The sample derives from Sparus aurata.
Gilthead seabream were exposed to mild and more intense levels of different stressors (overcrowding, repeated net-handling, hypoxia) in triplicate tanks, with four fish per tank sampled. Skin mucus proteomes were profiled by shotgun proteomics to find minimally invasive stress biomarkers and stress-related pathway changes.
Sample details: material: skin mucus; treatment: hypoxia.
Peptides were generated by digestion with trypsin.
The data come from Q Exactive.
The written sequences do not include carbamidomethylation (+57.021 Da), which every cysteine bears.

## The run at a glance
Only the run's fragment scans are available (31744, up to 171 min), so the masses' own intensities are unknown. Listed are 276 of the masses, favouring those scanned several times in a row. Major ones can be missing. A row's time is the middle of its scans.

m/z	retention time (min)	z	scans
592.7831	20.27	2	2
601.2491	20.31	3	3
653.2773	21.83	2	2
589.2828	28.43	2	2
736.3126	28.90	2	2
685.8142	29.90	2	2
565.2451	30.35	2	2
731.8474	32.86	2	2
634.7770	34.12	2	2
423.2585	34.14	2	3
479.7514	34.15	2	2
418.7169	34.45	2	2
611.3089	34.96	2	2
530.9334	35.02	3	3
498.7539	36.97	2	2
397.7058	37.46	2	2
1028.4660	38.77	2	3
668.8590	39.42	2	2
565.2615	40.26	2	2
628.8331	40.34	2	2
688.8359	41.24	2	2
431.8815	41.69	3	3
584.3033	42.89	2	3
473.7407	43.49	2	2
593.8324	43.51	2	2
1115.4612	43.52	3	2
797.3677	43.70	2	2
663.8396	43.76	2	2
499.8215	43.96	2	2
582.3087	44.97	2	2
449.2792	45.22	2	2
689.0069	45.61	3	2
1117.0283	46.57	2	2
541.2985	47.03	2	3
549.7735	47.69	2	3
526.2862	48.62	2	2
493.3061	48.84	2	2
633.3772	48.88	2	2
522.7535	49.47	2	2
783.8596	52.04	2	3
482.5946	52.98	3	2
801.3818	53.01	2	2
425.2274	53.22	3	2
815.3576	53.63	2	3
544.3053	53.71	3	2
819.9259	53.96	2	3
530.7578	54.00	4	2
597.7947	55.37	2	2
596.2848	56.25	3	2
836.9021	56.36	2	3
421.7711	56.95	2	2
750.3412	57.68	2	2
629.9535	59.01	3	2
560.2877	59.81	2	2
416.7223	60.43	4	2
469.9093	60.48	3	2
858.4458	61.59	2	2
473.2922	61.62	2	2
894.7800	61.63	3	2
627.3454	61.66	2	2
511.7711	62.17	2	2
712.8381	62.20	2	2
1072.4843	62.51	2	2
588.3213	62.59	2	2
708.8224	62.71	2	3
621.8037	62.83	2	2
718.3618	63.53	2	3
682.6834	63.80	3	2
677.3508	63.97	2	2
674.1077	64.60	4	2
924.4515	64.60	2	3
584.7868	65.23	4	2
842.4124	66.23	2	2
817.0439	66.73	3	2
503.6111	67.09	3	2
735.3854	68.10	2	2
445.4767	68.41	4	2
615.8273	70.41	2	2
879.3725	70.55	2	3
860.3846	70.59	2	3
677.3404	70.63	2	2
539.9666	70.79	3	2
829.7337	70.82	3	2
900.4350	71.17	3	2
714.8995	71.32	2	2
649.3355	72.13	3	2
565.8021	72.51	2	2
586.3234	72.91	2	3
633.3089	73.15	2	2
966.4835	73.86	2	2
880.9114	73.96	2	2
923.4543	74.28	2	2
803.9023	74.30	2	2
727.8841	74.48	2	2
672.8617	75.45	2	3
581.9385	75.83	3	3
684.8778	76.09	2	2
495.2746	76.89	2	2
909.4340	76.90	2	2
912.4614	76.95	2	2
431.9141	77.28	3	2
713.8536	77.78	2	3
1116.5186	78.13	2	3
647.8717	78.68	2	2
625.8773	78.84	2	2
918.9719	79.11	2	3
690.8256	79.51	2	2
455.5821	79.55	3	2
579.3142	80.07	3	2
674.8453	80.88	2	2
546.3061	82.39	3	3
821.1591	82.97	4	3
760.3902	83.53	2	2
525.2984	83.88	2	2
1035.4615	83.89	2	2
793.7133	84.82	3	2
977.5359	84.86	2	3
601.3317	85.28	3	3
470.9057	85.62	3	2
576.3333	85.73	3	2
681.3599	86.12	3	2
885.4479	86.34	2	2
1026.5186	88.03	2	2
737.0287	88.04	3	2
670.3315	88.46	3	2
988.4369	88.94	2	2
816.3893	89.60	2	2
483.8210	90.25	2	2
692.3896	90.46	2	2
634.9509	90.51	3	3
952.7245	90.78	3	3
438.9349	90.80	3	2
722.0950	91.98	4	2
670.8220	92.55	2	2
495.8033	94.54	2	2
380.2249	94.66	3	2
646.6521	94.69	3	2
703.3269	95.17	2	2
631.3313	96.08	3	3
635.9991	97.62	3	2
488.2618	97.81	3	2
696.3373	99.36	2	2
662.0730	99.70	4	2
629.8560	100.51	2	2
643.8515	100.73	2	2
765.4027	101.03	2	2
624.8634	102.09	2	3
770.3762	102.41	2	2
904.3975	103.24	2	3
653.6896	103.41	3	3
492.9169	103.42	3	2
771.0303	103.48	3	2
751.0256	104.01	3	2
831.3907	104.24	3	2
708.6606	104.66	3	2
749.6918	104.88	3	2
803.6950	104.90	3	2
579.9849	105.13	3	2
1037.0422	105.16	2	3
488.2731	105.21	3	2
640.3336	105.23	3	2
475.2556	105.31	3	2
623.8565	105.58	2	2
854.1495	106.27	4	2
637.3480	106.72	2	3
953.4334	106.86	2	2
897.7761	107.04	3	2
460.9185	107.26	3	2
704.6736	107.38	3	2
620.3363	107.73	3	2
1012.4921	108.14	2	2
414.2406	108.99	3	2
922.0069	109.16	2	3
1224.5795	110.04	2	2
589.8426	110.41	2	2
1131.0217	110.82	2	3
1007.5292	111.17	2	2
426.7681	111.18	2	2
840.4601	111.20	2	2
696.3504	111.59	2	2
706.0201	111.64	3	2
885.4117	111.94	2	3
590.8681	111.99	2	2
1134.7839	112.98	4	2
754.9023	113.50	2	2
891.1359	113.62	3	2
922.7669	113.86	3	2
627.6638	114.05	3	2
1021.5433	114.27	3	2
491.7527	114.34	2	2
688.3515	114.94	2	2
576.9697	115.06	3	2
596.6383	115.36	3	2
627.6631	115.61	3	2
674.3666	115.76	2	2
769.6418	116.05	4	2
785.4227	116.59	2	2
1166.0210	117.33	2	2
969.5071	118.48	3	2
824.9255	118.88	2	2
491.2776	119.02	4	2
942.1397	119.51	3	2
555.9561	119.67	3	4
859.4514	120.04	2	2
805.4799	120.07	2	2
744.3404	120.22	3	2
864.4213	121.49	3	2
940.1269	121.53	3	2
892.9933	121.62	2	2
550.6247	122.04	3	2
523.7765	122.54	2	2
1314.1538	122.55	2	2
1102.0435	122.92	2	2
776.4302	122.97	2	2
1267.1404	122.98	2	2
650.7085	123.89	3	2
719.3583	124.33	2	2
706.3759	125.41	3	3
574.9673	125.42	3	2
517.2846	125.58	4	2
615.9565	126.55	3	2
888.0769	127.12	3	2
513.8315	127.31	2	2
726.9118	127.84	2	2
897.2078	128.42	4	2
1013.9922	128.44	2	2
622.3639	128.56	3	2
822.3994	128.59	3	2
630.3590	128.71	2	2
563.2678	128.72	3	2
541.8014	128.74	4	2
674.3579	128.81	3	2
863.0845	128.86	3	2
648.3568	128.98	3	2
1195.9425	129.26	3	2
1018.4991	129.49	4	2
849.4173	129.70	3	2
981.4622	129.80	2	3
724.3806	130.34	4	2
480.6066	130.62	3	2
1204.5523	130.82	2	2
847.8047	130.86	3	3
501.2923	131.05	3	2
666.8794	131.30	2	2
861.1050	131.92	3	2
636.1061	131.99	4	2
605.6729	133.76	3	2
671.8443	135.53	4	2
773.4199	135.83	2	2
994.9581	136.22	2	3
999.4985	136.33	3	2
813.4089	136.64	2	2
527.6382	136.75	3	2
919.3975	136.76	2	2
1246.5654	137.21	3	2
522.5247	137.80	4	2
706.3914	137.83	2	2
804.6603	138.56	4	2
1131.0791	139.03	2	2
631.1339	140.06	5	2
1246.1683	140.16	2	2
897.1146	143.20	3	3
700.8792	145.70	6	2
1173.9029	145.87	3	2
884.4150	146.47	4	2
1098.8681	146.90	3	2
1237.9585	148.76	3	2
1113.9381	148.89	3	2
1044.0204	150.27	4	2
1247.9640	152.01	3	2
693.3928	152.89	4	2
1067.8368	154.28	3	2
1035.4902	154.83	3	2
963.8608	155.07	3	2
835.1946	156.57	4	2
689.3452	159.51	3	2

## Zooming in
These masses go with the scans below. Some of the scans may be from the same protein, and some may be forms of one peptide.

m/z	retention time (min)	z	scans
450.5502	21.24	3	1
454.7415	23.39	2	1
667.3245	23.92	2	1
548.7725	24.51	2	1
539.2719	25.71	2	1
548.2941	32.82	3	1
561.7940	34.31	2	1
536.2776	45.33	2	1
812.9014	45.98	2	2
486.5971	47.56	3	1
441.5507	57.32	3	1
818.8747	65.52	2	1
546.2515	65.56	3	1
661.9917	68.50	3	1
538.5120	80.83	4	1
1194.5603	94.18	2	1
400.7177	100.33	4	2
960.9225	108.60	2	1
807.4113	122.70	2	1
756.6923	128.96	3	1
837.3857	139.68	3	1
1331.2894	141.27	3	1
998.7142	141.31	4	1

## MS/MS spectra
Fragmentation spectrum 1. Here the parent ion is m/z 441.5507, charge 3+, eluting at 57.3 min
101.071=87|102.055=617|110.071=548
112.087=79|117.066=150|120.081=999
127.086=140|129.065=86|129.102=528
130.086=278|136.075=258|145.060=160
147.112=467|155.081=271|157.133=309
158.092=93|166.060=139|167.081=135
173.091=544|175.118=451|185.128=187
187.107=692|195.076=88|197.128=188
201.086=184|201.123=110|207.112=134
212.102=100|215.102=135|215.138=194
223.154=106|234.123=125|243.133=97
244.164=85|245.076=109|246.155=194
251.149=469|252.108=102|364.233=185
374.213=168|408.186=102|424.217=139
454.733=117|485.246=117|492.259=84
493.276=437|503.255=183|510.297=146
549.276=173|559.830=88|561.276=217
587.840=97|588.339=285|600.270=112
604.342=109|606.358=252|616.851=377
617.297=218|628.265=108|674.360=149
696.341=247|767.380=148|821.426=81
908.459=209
Candidates, best first:
#1 AEDVSFLHNYK, 99%
Assignments: [(120.081, "F immonium"), (102.055, "E immonium"), (110.071, "H immonium"), (173.091, "a2"), (129.102, "y1-18"), (147.112, "y1"), (130.086, "y1-17"), (136.075, "Y immonium"), (617.297, "y10-18^2"), (561.276, "y4"), (908.459, "y7"), (201.086, "b2"), (674.360, "y5"), (424.217, "y3"), (454.733, "y7^2"), (485.246, "int. SFLH"), (821.426, "y6")]

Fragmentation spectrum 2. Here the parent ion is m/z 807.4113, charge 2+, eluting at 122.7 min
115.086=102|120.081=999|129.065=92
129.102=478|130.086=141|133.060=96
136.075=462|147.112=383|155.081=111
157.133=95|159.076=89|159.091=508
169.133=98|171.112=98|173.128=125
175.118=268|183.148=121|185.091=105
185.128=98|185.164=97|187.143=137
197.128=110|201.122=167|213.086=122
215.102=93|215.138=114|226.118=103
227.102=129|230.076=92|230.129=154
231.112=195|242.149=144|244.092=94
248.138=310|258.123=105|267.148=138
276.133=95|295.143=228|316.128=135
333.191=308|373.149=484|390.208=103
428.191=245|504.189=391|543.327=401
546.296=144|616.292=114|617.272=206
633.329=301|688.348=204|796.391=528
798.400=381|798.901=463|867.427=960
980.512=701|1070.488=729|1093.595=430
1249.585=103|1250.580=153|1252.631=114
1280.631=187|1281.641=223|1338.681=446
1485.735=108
Candidates, best first:
#1 QFGGMLLAYSGVQSR, 99%
Assignments: [(120.081, "F immonium"), (867.427, "y8"), (980.512, "y9"), (796.391, "y7"), (373.149, "b4-17"), (798.901, "precursor-18^2 iso1"), (136.075, "Y immonium"), (1338.681, "y13"), (1093.595, "y10"), (504.189, "b5-17"), (798.400, "precursor-18^2"), (248.138, "a2"), (633.329, "y6"), (175.118, "y1"), (617.272, "b6-17"), (546.296, "y5"), (316.128, "b3-17"), (616.292, "b6-18"), (1485.735, "y14"), (258.123, "b2-18"), (390.208, "y3"), (185.128, "int. LA"), (157.133, "int. LA-28"), (276.133, "b2")]

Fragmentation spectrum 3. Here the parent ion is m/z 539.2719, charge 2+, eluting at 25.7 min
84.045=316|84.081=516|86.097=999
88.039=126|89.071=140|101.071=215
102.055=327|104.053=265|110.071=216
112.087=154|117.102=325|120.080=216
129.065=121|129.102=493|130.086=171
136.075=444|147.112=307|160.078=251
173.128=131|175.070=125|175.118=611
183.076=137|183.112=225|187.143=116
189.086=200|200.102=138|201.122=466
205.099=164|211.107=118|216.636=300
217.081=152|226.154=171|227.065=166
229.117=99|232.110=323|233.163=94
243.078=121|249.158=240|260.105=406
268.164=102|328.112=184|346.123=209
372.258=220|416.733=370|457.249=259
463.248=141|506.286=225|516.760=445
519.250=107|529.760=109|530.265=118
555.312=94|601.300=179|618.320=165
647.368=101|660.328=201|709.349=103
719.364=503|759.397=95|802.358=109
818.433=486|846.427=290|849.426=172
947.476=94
Candidates, best first:
#1 VCVTVEQSR, 99%
Assignments: [(175.118, "y1"), (719.364, "y6"), (818.433, "y7"), (260.105, "b2"), (102.055, "E immonium"), (232.110, "a2"), (84.045, "E-18 immonium"), (101.071, "Q immonium"), (618.320, "y5"), (112.087, "R-17 immonium"), (530.265, "precursor-18^2"), (519.250, "y4")]

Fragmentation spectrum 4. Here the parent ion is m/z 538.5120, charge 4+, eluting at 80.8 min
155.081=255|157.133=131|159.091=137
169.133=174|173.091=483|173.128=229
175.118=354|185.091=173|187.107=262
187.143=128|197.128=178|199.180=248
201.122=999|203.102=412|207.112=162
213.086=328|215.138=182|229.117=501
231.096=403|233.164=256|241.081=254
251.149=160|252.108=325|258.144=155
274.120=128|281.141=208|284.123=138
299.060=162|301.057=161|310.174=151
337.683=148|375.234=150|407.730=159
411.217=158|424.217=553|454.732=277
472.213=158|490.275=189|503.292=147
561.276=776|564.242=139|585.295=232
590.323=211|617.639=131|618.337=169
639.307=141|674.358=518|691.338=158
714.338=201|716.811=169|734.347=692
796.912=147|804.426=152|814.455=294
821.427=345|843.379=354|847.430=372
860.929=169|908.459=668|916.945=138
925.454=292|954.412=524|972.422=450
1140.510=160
Compared with scan 1, the neutral mass is about 828.39 Da heavier. Shared peaks include scan 1's y3, y4, y5, y6, y7 and y7^2.
Candidates, best first:
#1 ATEEELRAEDVSFLHNYK, 99%
Assignments: [(561.276, "y4"), (908.459, "y7"), (424.217, "y3"), (674.358, "y5"), (173.091, "b2"), (821.427, "y6"), (925.454, "y15^2"), (454.732, "y7^2"), (155.081, "b2-18"), (281.141, "y4^2"), (860.929, "y14^2"), (472.213, "int. RAED"), (411.217, "y6^2"), (310.174, "y2"), (337.683, "y5^2"), (564.242, "b10-17^2"), (916.945, "y15-17^2"), (284.123, "b3-18")]

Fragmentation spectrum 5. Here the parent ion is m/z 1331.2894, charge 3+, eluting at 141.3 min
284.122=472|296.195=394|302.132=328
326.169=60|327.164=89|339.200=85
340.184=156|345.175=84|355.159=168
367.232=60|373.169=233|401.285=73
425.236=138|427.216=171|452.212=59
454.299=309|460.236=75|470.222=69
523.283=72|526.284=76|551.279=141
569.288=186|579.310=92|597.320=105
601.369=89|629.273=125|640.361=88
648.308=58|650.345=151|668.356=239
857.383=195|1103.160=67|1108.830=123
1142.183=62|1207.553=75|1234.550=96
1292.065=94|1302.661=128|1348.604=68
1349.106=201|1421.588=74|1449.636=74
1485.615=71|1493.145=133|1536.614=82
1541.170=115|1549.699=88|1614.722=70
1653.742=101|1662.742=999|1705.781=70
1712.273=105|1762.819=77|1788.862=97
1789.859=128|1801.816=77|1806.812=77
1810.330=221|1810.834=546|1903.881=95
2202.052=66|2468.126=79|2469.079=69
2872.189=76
Candidates, best first:
#1 ETAAPVVPELSSDIDTSNFDDIEEDRGEEETFPIPK, 90%
Assignments: [(1662.742, "y29^2"), (1810.834, "y32^2 iso1"), (284.122, "b3-18"), (296.195, "int. PVV"), (302.132, "b3"), (454.299, "y4"), (668.356, "b7"), (373.169, "b4"), (1810.330, "y32^2"), (1349.106, "y23^2 iso1"), (569.288, "b6"), (427.216, "int. PELS"), (355.159, "b4-18"), (340.184, "int. PEL"), (650.345, "b7-18"), (551.279, "b6-18"), (425.236, "int. VVPE"), (1493.145, "y26^2"), (1302.661, "y11"), (1789.859, "y15 iso1"), (629.273, "int. PELSSD"), (1541.170, "y27-17^2"), (1712.273, "y30^2"), (1653.742, "y29-18^2"), (1788.862, "y15"), (1234.550, "y21^2"), (1903.881, "y16"), (1292.065, "y22^2"), (601.369, "y5"), (640.361, "a7"), (1549.699, "y27^2"), (339.200, "int. AAPV"), (345.175, "a4"), (1801.816, "y32-17^2"), (1449.636, "y25^2"), (470.222, "b5"), (1348.604, "y23^2"), (367.232, "int. APVV"), (326.169, "int. VPE"), (452.212, "b5-18")]

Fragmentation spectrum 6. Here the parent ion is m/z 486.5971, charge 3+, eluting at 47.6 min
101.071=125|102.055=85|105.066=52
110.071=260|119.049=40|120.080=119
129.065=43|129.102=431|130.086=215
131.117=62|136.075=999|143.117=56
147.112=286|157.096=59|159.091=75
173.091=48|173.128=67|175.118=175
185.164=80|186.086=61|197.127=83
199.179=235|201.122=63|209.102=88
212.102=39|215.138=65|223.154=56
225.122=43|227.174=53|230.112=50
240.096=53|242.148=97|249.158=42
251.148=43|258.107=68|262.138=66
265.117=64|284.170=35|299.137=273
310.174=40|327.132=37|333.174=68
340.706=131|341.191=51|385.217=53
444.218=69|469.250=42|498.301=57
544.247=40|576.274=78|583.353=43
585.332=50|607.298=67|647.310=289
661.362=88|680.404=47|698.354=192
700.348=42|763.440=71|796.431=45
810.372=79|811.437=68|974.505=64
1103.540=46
Candidates, best first:
#1 ILQEYITQQGHK, 99%
Assignments: [(136.075, "Y immonium"), (129.102, "y1-18"), (147.112, "y1"), (110.071, "H immonium"), (199.179, "a2"), (130.086, "y1-17"), (698.354, "y6"), (101.071, "Q immonium"), (102.055, "E immonium"), (811.437, "y7"), (607.298, "y10-18^2"), (974.505, "y8"), (227.174, "b2"), (341.191, "y3"), (1103.540, "y9"), (469.250, "y4"), (284.170, "y2")]

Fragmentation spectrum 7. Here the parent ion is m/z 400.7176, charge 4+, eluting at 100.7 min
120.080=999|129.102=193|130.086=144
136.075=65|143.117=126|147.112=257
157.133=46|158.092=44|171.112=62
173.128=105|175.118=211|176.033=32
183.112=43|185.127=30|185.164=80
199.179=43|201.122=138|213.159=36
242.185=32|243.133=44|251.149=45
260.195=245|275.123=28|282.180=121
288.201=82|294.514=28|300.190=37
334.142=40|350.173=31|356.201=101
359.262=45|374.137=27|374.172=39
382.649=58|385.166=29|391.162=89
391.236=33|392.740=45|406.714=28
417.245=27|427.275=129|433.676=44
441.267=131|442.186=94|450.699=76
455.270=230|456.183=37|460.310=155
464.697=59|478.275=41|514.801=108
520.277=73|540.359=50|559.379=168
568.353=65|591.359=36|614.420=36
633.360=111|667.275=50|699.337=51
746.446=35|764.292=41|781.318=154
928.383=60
Candidates, best first:
#1 KHDNGDNFLVTVLK, 99%
Assignments: [(120.080, "F immonium"), (147.112, "y1"), (260.195, "y2"), (129.102, "y1-18"), (559.379, "y5"), (460.310, "y4"), (781.318, "b7"), (130.086, "y1-17"), (201.122, "int. VT"), (282.180, "int. VTV-18"), (173.128, "int. VT-28"), (391.162, "b7^2"), (185.164, "int. LV-28"), (928.383, "b8"), (464.697, "b8^2"), (382.649, "b7-17^2"), (667.275, "b6"), (359.262, "y3"), (183.112, "int. VT-18"), (764.292, "b7-17"), (334.142, "b6^2"), (300.190, "int. VTV"), (456.183, "b8-17^2"), (213.159, "int. LV"), (242.185, "y2-18")]

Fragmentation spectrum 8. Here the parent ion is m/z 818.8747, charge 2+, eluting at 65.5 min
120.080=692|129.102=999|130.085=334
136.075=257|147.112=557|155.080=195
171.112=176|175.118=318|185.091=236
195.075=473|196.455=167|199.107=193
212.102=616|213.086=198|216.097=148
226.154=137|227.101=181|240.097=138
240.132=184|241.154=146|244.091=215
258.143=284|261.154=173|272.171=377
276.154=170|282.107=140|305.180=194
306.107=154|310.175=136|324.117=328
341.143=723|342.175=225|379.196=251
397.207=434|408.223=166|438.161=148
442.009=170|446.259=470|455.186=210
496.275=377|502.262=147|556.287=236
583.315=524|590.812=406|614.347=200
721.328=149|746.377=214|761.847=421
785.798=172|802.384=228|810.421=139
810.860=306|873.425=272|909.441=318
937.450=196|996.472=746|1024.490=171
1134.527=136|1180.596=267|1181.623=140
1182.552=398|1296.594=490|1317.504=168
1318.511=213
Candidates, best first:
#1 NPENWSYYHGLEK, 99%
Assignments: [(129.102, "y1-18"), (996.472, "y8"), (341.143, "b3"), (212.102, "b2"), (147.112, "y1"), (583.315, "y5"), (1296.594, "y10"), (195.075, "b2-17"), (446.259, "y4"), (761.847, "y12^2"), (1182.552, "y9"), (130.085, "y1-17"), (324.117, "b3-17"), (909.441, "y7"), (258.143, "y2-18"), (136.075, "Y immonium"), (244.091, "int. EN"), (746.377, "y6"), (455.186, "b4"), (199.107, "int. PE-28"), (227.101, "int. PE"), (171.112, "int. GL"), (276.154, "y2"), (216.097, "int. EN-28"), (438.161, "b4-17")]

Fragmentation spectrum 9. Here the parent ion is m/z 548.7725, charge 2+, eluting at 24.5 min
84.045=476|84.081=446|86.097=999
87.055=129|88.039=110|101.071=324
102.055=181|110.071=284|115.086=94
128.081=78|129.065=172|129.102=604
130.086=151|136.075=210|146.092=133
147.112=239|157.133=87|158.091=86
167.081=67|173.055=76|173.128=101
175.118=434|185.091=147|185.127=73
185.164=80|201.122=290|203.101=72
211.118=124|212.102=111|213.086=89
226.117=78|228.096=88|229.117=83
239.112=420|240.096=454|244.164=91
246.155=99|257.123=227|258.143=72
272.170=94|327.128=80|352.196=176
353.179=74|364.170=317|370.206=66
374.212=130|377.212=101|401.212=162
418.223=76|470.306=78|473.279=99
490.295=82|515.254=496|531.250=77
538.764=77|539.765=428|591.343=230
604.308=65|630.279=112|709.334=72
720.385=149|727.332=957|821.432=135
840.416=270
Candidates, best first:
#1 QQLPDNPER, 99%
Assignments: [(86.097, "L/I immonium"), (727.332, "y6"), (515.254, "y4"), (84.045, "E-18 immonium"), (240.096, "b2-17"), (175.118, "y1"), (539.765, "precursor-18^2"), (239.112, "b2-18"), (101.071, "a1"), (364.170, "y6^2"), (840.416, "y7"), (257.123, "b2"), (102.055, "E immonium"), (352.196, "b3-18"), (401.212, "y3"), (185.091, "int. PD-28"), (87.055, "N immonium"), (630.279, "y5"), (212.102, "int. NP"), (88.039, "D immonium"), (213.086, "int. PD"), (158.091, "y1-17"), (327.128, "int. PDN"), (353.179, "b3-17"), (370.206, "b3")]

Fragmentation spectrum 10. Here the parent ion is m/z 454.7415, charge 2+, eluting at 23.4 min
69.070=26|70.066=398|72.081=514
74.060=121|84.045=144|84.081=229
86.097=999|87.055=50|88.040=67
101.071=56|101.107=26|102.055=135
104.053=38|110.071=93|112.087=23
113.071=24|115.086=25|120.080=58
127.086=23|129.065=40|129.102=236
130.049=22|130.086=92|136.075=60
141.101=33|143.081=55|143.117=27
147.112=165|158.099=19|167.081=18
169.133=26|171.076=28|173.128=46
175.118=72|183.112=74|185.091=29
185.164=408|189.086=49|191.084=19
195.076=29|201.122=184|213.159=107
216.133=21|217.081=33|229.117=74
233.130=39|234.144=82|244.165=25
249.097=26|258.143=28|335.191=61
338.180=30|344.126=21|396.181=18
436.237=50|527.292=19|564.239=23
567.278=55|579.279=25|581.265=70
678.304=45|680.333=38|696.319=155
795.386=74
Candidates, best first:
#1 IVEMTTSK, 99%
Assignments: [(86.097, "L/I immonium"), (72.081, "V immonium"), (185.164, "a2"), (129.102, "y1-18"), (84.081, "K-17 immonium"), (201.122, "int. VE-28"), (147.112, "y1"), (696.319, "y6"), (84.045, "E-18 immonium"), (102.055, "E immonium"), (74.060, "T immonium"), (213.159, "b2"), (130.086, "y1-17"), (234.144, "y2"), (795.386, "y7"), (229.117, "int. VE"), (335.191, "y3"), (567.278, "y5"), (436.237, "y4"), (189.086, "int. TS"), (678.304, "y6-18"), (104.053, "M immonium"), (171.076, "int. TS-18"), (101.107, "K immonium"), (216.133, "y2-18")]

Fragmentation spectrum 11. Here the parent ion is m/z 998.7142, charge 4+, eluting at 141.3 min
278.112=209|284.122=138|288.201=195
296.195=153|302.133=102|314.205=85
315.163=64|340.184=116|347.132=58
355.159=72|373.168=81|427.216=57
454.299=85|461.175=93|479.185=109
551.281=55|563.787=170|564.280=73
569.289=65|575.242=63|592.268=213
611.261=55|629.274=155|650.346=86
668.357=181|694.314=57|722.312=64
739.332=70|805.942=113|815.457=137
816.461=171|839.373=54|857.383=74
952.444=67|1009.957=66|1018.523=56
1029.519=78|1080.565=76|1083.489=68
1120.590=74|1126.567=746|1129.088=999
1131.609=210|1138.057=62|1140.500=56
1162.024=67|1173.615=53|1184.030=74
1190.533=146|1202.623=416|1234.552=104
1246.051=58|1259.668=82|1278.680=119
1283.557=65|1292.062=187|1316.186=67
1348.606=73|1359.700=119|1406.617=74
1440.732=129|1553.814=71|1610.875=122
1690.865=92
Same neutral mass as scan 5, in a different charge state and at about the same time. Recurring here: scan 5's b3, b4, b6, b7, y4, y21^2, y22^2 and y23^2.
Candidates, best first:
#1 ETAAPVVPELSSDIDTSNFDDIEEDRGEEETFPIPK, 90%
Assignments: [(1292.062, "y22^2"), (668.357, "b7"), (284.122, "b3-18"), (1234.552, "y21^2"), (302.133, "b3"), (650.346, "b7-18"), (454.299, "y4"), (373.168, "b4"), (1184.030, "y20^2"), (1348.606, "y23^2"), (355.159, "b4-18"), (1083.489, "y18^2"), (952.444, "y16^2"), (1009.957, "y17^2"), (569.289, "b6"), (1283.557, "y22-17^2"), (1140.500, "y19^2"), (551.281, "b6-18")]

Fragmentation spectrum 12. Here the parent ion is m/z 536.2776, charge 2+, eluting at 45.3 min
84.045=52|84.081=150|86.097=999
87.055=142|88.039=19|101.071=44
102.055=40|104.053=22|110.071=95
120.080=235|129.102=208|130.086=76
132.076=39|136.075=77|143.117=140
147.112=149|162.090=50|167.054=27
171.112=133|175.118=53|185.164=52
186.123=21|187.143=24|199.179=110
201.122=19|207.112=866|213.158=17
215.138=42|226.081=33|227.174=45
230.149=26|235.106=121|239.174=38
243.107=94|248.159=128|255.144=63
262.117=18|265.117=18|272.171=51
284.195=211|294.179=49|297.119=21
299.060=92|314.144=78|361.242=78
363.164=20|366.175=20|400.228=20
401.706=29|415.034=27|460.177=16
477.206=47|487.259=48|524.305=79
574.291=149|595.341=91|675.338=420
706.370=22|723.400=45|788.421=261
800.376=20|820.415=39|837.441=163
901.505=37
Candidates, best first:
#1 SFNQAYLTK, 99%
Assignments: [(86.097, "L/I immonium"), (207.112, "a2"), (120.080, "F immonium"), (129.102, "y1-18"), (837.441, "y7"), (84.081, "K-17 immonium"), (147.112, "y1"), (87.055, "N immonium"), (248.159, "y2"), (235.106, "b2"), (243.107, "int. NQ"), (595.341, "y5"), (524.305, "y4"), (361.242, "y3"), (314.144, "int. NQA"), (136.075, "Y immonium"), (130.086, "y1-17"), (84.045, "Q-17 immonium"), (477.206, "b4"), (723.400, "y6"), (101.071, "Q immonium"), (215.138, "int. LT"), (820.415, "y7-17"), (230.149, "y2-18"), (187.143, "int. LT-28"), (706.370, "y6-17"), (363.164, "int. QAY"), (262.117, "int. FN"), (460.177, "b4-17")]
Likely co-fragmented peptide: GLIITSSQPR/2 at m/z 536.31, with b2 171.112, y1 175.118, y2 272.171, b3 284.195, y3 400.228, y4 487.259, y5 574.291, y6 675.338, y7 788.421, y8 901.505

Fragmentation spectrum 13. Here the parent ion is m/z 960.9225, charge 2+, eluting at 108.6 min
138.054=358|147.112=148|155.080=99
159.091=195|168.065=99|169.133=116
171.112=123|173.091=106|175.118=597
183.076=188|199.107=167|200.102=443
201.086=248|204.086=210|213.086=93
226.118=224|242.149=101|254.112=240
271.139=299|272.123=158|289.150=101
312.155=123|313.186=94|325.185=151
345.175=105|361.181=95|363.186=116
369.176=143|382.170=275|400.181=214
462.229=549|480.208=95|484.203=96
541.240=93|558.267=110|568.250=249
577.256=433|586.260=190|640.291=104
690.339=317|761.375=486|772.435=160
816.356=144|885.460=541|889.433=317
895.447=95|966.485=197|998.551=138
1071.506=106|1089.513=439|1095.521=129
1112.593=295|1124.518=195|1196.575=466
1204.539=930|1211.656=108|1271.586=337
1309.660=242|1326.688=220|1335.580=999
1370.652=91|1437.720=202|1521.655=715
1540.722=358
Candidates, best first:
#1 EAAQWMDEAQALDTADR, 99%
Assignments: [(1335.580, "y12"), (1204.539, "y11"), (1521.655, "y13"), (175.118, "y1"), (462.229, "y4"), (761.375, "y7"), (200.102, "int. AQ"), (1089.513, "y10"), (577.256, "y5"), (690.339, "y6"), (889.433, "y8"), (271.139, "int. AAQ"), (382.170, "b4-18"), (568.250, "b5-18"), (201.086, "b2"), (254.112, "b3-18"), (400.181, "b4"), (159.091, "W immonium"), (586.260, "b5"), (183.076, "b2-18"), (272.123, "b3"), (816.356, "y14-18^2"), (558.267, "a5"), (1071.506, "y10-18"), (173.091, "a2"), (361.181, "y3"), (313.186, "int. QAL")]

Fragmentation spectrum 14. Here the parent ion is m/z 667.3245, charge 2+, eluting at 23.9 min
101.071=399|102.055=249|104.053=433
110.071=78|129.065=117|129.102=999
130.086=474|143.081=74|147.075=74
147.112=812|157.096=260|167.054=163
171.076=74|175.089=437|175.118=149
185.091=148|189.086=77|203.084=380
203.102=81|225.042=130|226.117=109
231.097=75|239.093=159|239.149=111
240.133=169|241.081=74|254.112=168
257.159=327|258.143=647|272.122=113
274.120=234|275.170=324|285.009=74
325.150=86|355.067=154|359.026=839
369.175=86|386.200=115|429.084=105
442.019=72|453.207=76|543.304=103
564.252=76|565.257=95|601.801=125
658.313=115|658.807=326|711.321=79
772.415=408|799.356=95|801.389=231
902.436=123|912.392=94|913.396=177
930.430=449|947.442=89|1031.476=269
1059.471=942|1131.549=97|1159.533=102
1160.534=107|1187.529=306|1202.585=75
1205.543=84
Candidates, best first:
#1 MAALREEEEQK, 99%
Assignments: [(129.102, "y1-18"), (1059.471, "b9"), (147.112, "y1"), (258.143, "y2-17"), (130.086, "y1-17"), (930.430, "b8"), (175.089, "a2"), (104.053, "M immonium"), (101.071, "Q immonium"), (203.084, "b2"), (257.159, "y2-18"), (658.807, "precursor-17^2"), (275.170, "y2"), (1187.529, "b10"), (1031.476, "a9"), (102.055, "E immonium"), (274.120, "b3"), (801.389, "b7"), (913.396, "b8-17"), (601.801, "y10^2"), (902.436, "a8"), (658.313, "precursor-18^2"), (386.200, "y3-18"), (1160.534, "a10 iso1"), (543.304, "b5"), (1159.533, "a10"), (1131.549, "y9"), (947.442, "y7"), (1202.585, "y10"), (143.081, "int. AA")]

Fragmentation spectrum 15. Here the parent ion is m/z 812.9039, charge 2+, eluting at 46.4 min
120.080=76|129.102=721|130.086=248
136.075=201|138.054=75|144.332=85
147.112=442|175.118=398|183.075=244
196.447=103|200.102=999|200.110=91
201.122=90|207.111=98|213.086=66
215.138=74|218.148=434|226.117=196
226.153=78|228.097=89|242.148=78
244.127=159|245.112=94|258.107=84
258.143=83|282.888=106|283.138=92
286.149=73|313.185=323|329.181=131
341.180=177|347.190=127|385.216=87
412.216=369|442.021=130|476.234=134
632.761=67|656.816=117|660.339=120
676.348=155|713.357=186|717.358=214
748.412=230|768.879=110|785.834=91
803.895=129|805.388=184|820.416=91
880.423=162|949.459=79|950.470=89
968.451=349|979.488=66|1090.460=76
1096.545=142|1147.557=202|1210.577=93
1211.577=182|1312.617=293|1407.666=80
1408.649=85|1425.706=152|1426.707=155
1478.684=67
Candidates, best first:
#1 AQLTDKYESIEEAK, 99%
Assignments: [(200.102, "b2"), (129.102, "y1-18"), (147.112, "y1"), (218.148, "y2"), (968.451, "y8"), (313.185, "b3"), (1312.617, "y11"), (130.086, "y1-17"), (183.075, "b2-17"), (136.075, "Y immonium"), (713.357, "y12^2"), (805.388, "y7"), (1211.577, "y10"), (244.127, "int. DK"), (676.348, "y6"), (1426.707, "y12 iso1"), (1425.706, "y12"), (1096.545, "y9"), (476.234, "y4"), (329.181, "y3-18"), (803.895, "precursor-18^2"), (347.190, "y3"), (656.816, "y11^2"), (768.879, "y13-17^2"), (820.416, "b7"), (201.122, "y2-17"), (950.470, "b8 iso1"), (1407.666, "b12"), (949.459, "b8"), (242.148, "int. QL"), (215.138, "int. LT"), (1478.684, "b13")]

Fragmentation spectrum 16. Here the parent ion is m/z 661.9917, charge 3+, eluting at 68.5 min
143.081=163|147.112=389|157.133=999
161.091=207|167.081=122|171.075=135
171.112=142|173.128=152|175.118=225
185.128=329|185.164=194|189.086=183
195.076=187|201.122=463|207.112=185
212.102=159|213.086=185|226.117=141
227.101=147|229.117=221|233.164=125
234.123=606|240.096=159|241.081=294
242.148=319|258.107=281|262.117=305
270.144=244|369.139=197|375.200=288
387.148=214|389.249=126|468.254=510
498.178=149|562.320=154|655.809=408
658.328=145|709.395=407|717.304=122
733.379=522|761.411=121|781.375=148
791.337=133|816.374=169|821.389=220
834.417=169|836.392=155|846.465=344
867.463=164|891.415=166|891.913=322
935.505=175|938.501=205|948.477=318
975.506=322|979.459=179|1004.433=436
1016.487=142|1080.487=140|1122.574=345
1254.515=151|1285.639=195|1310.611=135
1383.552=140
Candidates, best first:
#1 ALQEEQYFELSQENKK, 99%
Assignments: [(157.133, "a2"), (733.379, "y6"), (147.112, "y1"), (1122.574, "y9"), (846.465, "y7"), (185.128, "b2"), (975.506, "y8"), (891.913, "y14-17^2"), (387.148, "int. QEE"), (369.139, "int. QEE-18"), (1285.639, "y10"), (891.415, "y14-18^2"), (836.392, "y13^2"), (389.249, "y3")]

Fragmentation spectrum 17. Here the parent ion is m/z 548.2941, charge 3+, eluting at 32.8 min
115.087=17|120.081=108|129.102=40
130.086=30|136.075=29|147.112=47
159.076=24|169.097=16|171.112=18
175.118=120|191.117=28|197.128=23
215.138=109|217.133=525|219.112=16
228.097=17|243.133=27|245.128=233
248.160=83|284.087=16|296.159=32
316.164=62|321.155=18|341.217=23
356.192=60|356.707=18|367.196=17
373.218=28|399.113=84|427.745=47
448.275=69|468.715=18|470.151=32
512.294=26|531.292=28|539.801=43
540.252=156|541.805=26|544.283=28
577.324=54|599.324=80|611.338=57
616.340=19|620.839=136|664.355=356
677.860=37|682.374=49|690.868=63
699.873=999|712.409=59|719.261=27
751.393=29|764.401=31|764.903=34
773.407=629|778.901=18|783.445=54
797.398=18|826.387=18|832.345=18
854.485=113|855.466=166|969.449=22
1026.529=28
Candidates, best first:
#1 PFASSAARPAAAATPTR, 90%
Assignments: [(699.873, "y15^2"), (773.407, "y16^2"), (217.133, "a2"), (664.355, "y14^2"), (245.128, "b2"), (855.466, "y9"), (620.839, "y13^2"), (175.118, "y1"), (120.081, "F immonium"), (690.868, "y15-18^2"), (316.164, "b3"), (356.192, "y3-17"), (577.324, "y12^2"), (764.903, "y16-18^2 iso1"), (764.401, "y16-18^2"), (373.218, "y3"), (191.117, "int. FA-28"), (541.805, "y11^2"), (159.076, "int. AS"), (616.340, "y6"), (169.097, "int. PA"), (219.112, "int. FA")]

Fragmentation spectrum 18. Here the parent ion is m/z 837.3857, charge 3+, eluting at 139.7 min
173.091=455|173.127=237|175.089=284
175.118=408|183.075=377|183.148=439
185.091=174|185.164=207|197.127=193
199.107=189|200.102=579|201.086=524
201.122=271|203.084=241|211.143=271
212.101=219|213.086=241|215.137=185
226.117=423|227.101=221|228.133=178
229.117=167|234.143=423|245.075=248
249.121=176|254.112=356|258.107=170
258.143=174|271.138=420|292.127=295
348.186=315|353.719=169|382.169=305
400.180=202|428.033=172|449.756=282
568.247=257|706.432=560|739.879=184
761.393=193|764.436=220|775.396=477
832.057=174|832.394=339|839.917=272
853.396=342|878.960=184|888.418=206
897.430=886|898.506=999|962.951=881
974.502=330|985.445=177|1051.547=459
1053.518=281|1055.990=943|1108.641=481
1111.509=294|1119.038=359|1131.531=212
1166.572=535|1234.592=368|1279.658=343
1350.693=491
Relative to scan 13, the neutral mass is about 589.30 Da heavier. The peaks in common include scan 13's b2 and b4. Moved by the same mass: scan 13's y1 to 764.436 (y6 here), y4 to 1051.547 (y9 here), y5 to 1166.572 (y10 here), y6 to 1279.658 (y11 here), y7 to 1350.693 (y12 here).
Candidates, best first:
#1 EAAQWMDEAQALDTADRFINSK, 90%
Assignments: [(1055.990, "y18^2"), (897.430, "y16^2"), (962.951, "y17^2"), (200.102, "int. AQ"), (1166.572, "y10"), (201.086, "b2"), (1350.693, "y12"), (775.396, "y14^2"), (1051.547, "y9"), (173.091, "a2"), (234.143, "y2"), (271.138, "int. AAQ"), (183.075, "b2-18"), (254.112, "b3-18"), (1279.658, "y11"), (348.186, "y3"), (382.169, "b4-18"), (1111.509, "y19-17^2"), (839.917, "y15^2"), (201.122, "int. LD-28"), (568.247, "b5-18"), (245.075, "int. DE"), (764.436, "y6"), (888.418, "y16-18^2"), (400.180, "b4"), (739.879, "y13^2"), (228.133, "int. IN"), (229.117, "int. LD")]

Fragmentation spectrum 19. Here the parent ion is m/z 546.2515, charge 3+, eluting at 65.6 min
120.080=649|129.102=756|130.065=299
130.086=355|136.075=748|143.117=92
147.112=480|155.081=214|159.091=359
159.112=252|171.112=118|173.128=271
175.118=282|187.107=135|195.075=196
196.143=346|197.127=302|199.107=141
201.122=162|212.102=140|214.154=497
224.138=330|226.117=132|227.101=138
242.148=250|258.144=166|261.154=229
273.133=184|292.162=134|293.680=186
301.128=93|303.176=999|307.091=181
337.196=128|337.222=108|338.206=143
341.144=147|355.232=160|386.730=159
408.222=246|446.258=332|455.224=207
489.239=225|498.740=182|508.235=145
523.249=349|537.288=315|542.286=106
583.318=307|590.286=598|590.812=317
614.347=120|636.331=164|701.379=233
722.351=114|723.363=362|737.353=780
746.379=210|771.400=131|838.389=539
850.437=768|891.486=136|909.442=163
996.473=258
The same neutral mass as scan 8, in a different charge state and at about the same time. Recurring here: scan 8's b2, b3, y1, y4, y5, y6, y7 and y8.
Candidates, best first:
#1 NPENWSYYHGLEK, 99%
Assignments: [(129.102, "y1-18"), (136.075, "Y immonium"), (147.112, "y1"), (159.091, "W immonium"), (130.086, "y1-17"), (446.258, "y4"), (583.318, "y5"), (996.473, "y8"), (746.379, "y6"), (455.224, "y7^2"), (195.075, "b2-17"), (498.740, "y8^2"), (258.144, "y2-18"), (909.442, "y7"), (341.144, "b3"), (508.235, "y12^3"), (212.102, "b2"), (292.162, "y5^2")]
Likely co-fragmented peptide: KKDEISVDSLDFNK/3 at m/z 546.62, with y2 261.154, y3 408.222, y4 523.249, b5 614.347, y5 636.331, b6 701.379, y6 723.363, y7 838.389

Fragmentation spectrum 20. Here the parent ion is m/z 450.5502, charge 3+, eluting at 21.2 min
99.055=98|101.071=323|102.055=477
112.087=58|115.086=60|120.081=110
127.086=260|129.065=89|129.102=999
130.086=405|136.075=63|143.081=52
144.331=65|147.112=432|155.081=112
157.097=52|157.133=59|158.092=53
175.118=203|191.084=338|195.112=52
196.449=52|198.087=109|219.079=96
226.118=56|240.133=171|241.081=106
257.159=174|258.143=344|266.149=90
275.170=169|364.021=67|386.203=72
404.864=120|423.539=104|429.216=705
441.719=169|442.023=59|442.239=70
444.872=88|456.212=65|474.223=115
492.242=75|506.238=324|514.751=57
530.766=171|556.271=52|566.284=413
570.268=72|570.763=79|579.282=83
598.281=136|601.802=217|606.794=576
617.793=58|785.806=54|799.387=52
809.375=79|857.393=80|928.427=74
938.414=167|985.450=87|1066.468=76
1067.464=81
Relative to scan 14, the neutral mass is about 15.99 Da heavier. The peaks in common include scan 14's y1, y2 and y10^2. Shifted by that mass: scan 14's b2 to 219.079.
Candidates, best first:
#1 M[Oxidation]AALREEEEQK, 99%
Assignments: [(129.102, "y1-18"), (429.216, "precursor-64^3"), (102.055, "E immonium"), (147.112, "y1"), (566.284, "y9^2"), (130.086, "y1-17"), (258.143, "y2-17"), (191.084, "a2"), (101.071, "Q immonium"), (601.802, "y10^2"), (257.159, "y2-18"), (530.766, "y8^2"), (275.170, "y2"), (474.223, "y7^2"), (155.081, "b2-64"), (219.079, "b2"), (444.872, "precursor-17^3"), (386.203, "y3-18"), (112.087, "R-17 immonium"), (226.118, "b3-64")]

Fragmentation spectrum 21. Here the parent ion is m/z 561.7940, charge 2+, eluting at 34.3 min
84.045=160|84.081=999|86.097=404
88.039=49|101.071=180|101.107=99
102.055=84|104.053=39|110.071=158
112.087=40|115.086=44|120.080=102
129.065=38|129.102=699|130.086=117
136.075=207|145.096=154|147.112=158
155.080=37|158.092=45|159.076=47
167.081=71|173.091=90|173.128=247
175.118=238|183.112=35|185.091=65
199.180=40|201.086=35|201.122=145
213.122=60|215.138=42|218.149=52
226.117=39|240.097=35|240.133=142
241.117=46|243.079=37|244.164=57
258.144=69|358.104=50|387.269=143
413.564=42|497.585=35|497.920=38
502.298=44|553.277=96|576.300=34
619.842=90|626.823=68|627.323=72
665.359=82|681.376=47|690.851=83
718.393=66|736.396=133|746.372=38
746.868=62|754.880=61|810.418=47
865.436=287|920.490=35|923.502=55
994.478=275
Candidates, best first:
#1 KEEAYDLVR, 99%
Assignments: [(84.081, "K-17 immonium"), (86.097, "L/I immonium"), (865.436, "y7"), (994.478, "y8"), (175.118, "y1"), (136.075, "Y immonium"), (84.045, "E-18 immonium"), (387.269, "y3"), (240.133, "b2-18"), (736.396, "y6"), (101.107, "a1"), (553.277, "precursor-17^2"), (102.055, "E immonium"), (665.359, "y5"), (258.144, "b2"), (88.039, "D immonium"), (241.117, "b2-17"), (158.092, "y1-17"), (502.298, "y4"), (112.087, "R-17 immonium")]

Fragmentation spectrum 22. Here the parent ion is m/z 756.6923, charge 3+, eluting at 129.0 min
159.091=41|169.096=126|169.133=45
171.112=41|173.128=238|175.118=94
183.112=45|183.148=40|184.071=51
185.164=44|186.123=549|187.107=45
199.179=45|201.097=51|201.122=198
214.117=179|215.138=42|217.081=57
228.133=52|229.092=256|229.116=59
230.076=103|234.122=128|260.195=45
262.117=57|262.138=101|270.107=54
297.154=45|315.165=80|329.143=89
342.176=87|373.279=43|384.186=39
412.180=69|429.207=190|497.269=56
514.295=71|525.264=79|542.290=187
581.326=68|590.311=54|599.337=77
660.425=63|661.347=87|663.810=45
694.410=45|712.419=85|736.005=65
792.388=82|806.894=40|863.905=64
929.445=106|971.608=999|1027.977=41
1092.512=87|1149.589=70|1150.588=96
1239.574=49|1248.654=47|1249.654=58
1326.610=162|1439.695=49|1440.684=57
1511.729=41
Candidates, best first:
#1 NVNDVDTALSFYHMAGASIDK, 99%
Assignments: [(186.123, "a2"), (214.117, "b2"), (1326.610, "y12"), (929.445, "y9"), (262.138, "y2"), (329.143, "int. VND"), (661.347, "y7"), (1092.512, "y10"), (792.388, "y8"), (863.905, "y16^2"), (590.311, "y6"), (1439.695, "y13"), (1239.574, "y11"), (663.810, "y12^2"), (1027.977, "y19^2")]
Likely co-fragmented peptide: TVNNIPTISSIILK/2 at m/z 756.95, with b2 201.122, y2 260.195, b3 315.165, y3 373.279, b4 429.207, b5 542.290, y6 660.425, y9 971.608

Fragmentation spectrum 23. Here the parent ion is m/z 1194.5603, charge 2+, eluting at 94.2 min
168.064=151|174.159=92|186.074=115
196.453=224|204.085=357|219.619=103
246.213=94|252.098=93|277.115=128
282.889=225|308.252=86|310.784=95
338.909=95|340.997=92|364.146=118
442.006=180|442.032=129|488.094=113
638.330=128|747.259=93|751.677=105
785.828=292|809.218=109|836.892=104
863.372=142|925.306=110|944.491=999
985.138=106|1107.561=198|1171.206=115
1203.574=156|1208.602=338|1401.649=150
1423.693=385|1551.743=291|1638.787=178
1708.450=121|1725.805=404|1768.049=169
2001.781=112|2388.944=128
Candidates, best first:
#1 AEFESVSSGASQTYPIQCSALR, 90%
Assignments: [(944.491, "y8"), (1725.805, "y16"), (1423.693, "y12"), (1208.602, "y10"), (1551.743, "y14"), (1107.561, "y9"), (1638.787, "y15"), (364.146, "int. FES")]

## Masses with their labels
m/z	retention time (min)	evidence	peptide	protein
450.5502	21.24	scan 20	M[Oxidation]AALREEEEQK	Nuclear factor 7, brain-like (A0A671WF39)
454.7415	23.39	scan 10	IVEMTTSK	eif5a2
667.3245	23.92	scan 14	MAALREEEEQK	Nuclear factor 7, brain-like (A0A671WF39)
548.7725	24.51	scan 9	QQLPDNPER	a variant or close relative of Nuclear factor 7, brain-like (A0A671WF39)
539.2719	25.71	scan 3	VCVTVEQSR	Nuclear factor 7, brain-like (A0A671WF39)
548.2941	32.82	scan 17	PFASSAARPAAAATPTR	CAP1
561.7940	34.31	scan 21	KEEAYDLVR	NAA15
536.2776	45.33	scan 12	SFNQAYLTK	NAA15
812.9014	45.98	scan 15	AQLTDKYESIEEAK	ROCK1
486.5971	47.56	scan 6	ILQEYITQQGHK	ap1m3
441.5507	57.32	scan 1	AEDVSFLHNYK	Nuclear factor 7, brain-like (A0A671WF39)
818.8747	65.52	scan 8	NPENWSYYHGLEK	NAA15
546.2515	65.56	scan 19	NPENWSYYHGLEK	NAA15
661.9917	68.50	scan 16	ALQEEQYFELSQENKK	ROCK1
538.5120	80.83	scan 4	ATEEELRAEDVSFLHNYK	Nuclear factor 7, brain-like (A0A671WF39)
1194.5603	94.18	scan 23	AEFESVSSGASQTYPIQCSALR	eif5a2
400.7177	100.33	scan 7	KHDNGDNFLVTVLK	eif5a2
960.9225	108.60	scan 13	EAAQWMDEAQALDTADR	NAA15
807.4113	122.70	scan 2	QFGGMLLAYSGVQSR	MICU1
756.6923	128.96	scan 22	NVNDVDTALSFYHMAGASIDK	MICU1
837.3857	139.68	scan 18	EAAQWMDEAQALDTADRFINSK	NAA15
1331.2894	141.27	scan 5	ETAAPVVPELSSDIDTSNFDDIEEDRGEEETFPIPK	ROCK1
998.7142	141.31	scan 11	ETAAPVVPELSSDIDTSNFDDIEEDRGEEETFPIPK	ROCK1

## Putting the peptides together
- Scans 1, 3, 4, 9, 14 and 20: 5 peptides of Nuclear factor 7, brain-like (LOC115596144, A0A671WF39) or of its close relatives.
- Scans 2 and 22: 2 peptides of Calcium uptake protein 1, mitochondrial (MICU1, A0A671YSS3). These scans cover residues 340-354 and 387-407 of its 491 residues.
- Scans 5, 11, 15 and 16: 3 peptides of Rho-associated protein kinase (ROCK1, A0A671XTD3). These scans cover residues 350-385, 701-714 and 915-930 of its 1381 residues.
- Scans 7, 10 and 23: 3 peptides of Eukaryotic translation initiation factor 5A (eif5a2, A0A671YTM4). These scans cover residues 6-27, 41-48 and 127-140 of its 154 residues.
- Scans 8, 12, 13, 18, 19 and 21: 5 peptides of N-alpha-acetyltransferase 15, NatA auxiliary subunit (NAA15, A0A671YSV6). These scans cover residues 100-108, 292-304, 464-485 and 786-794 of its 926 residues.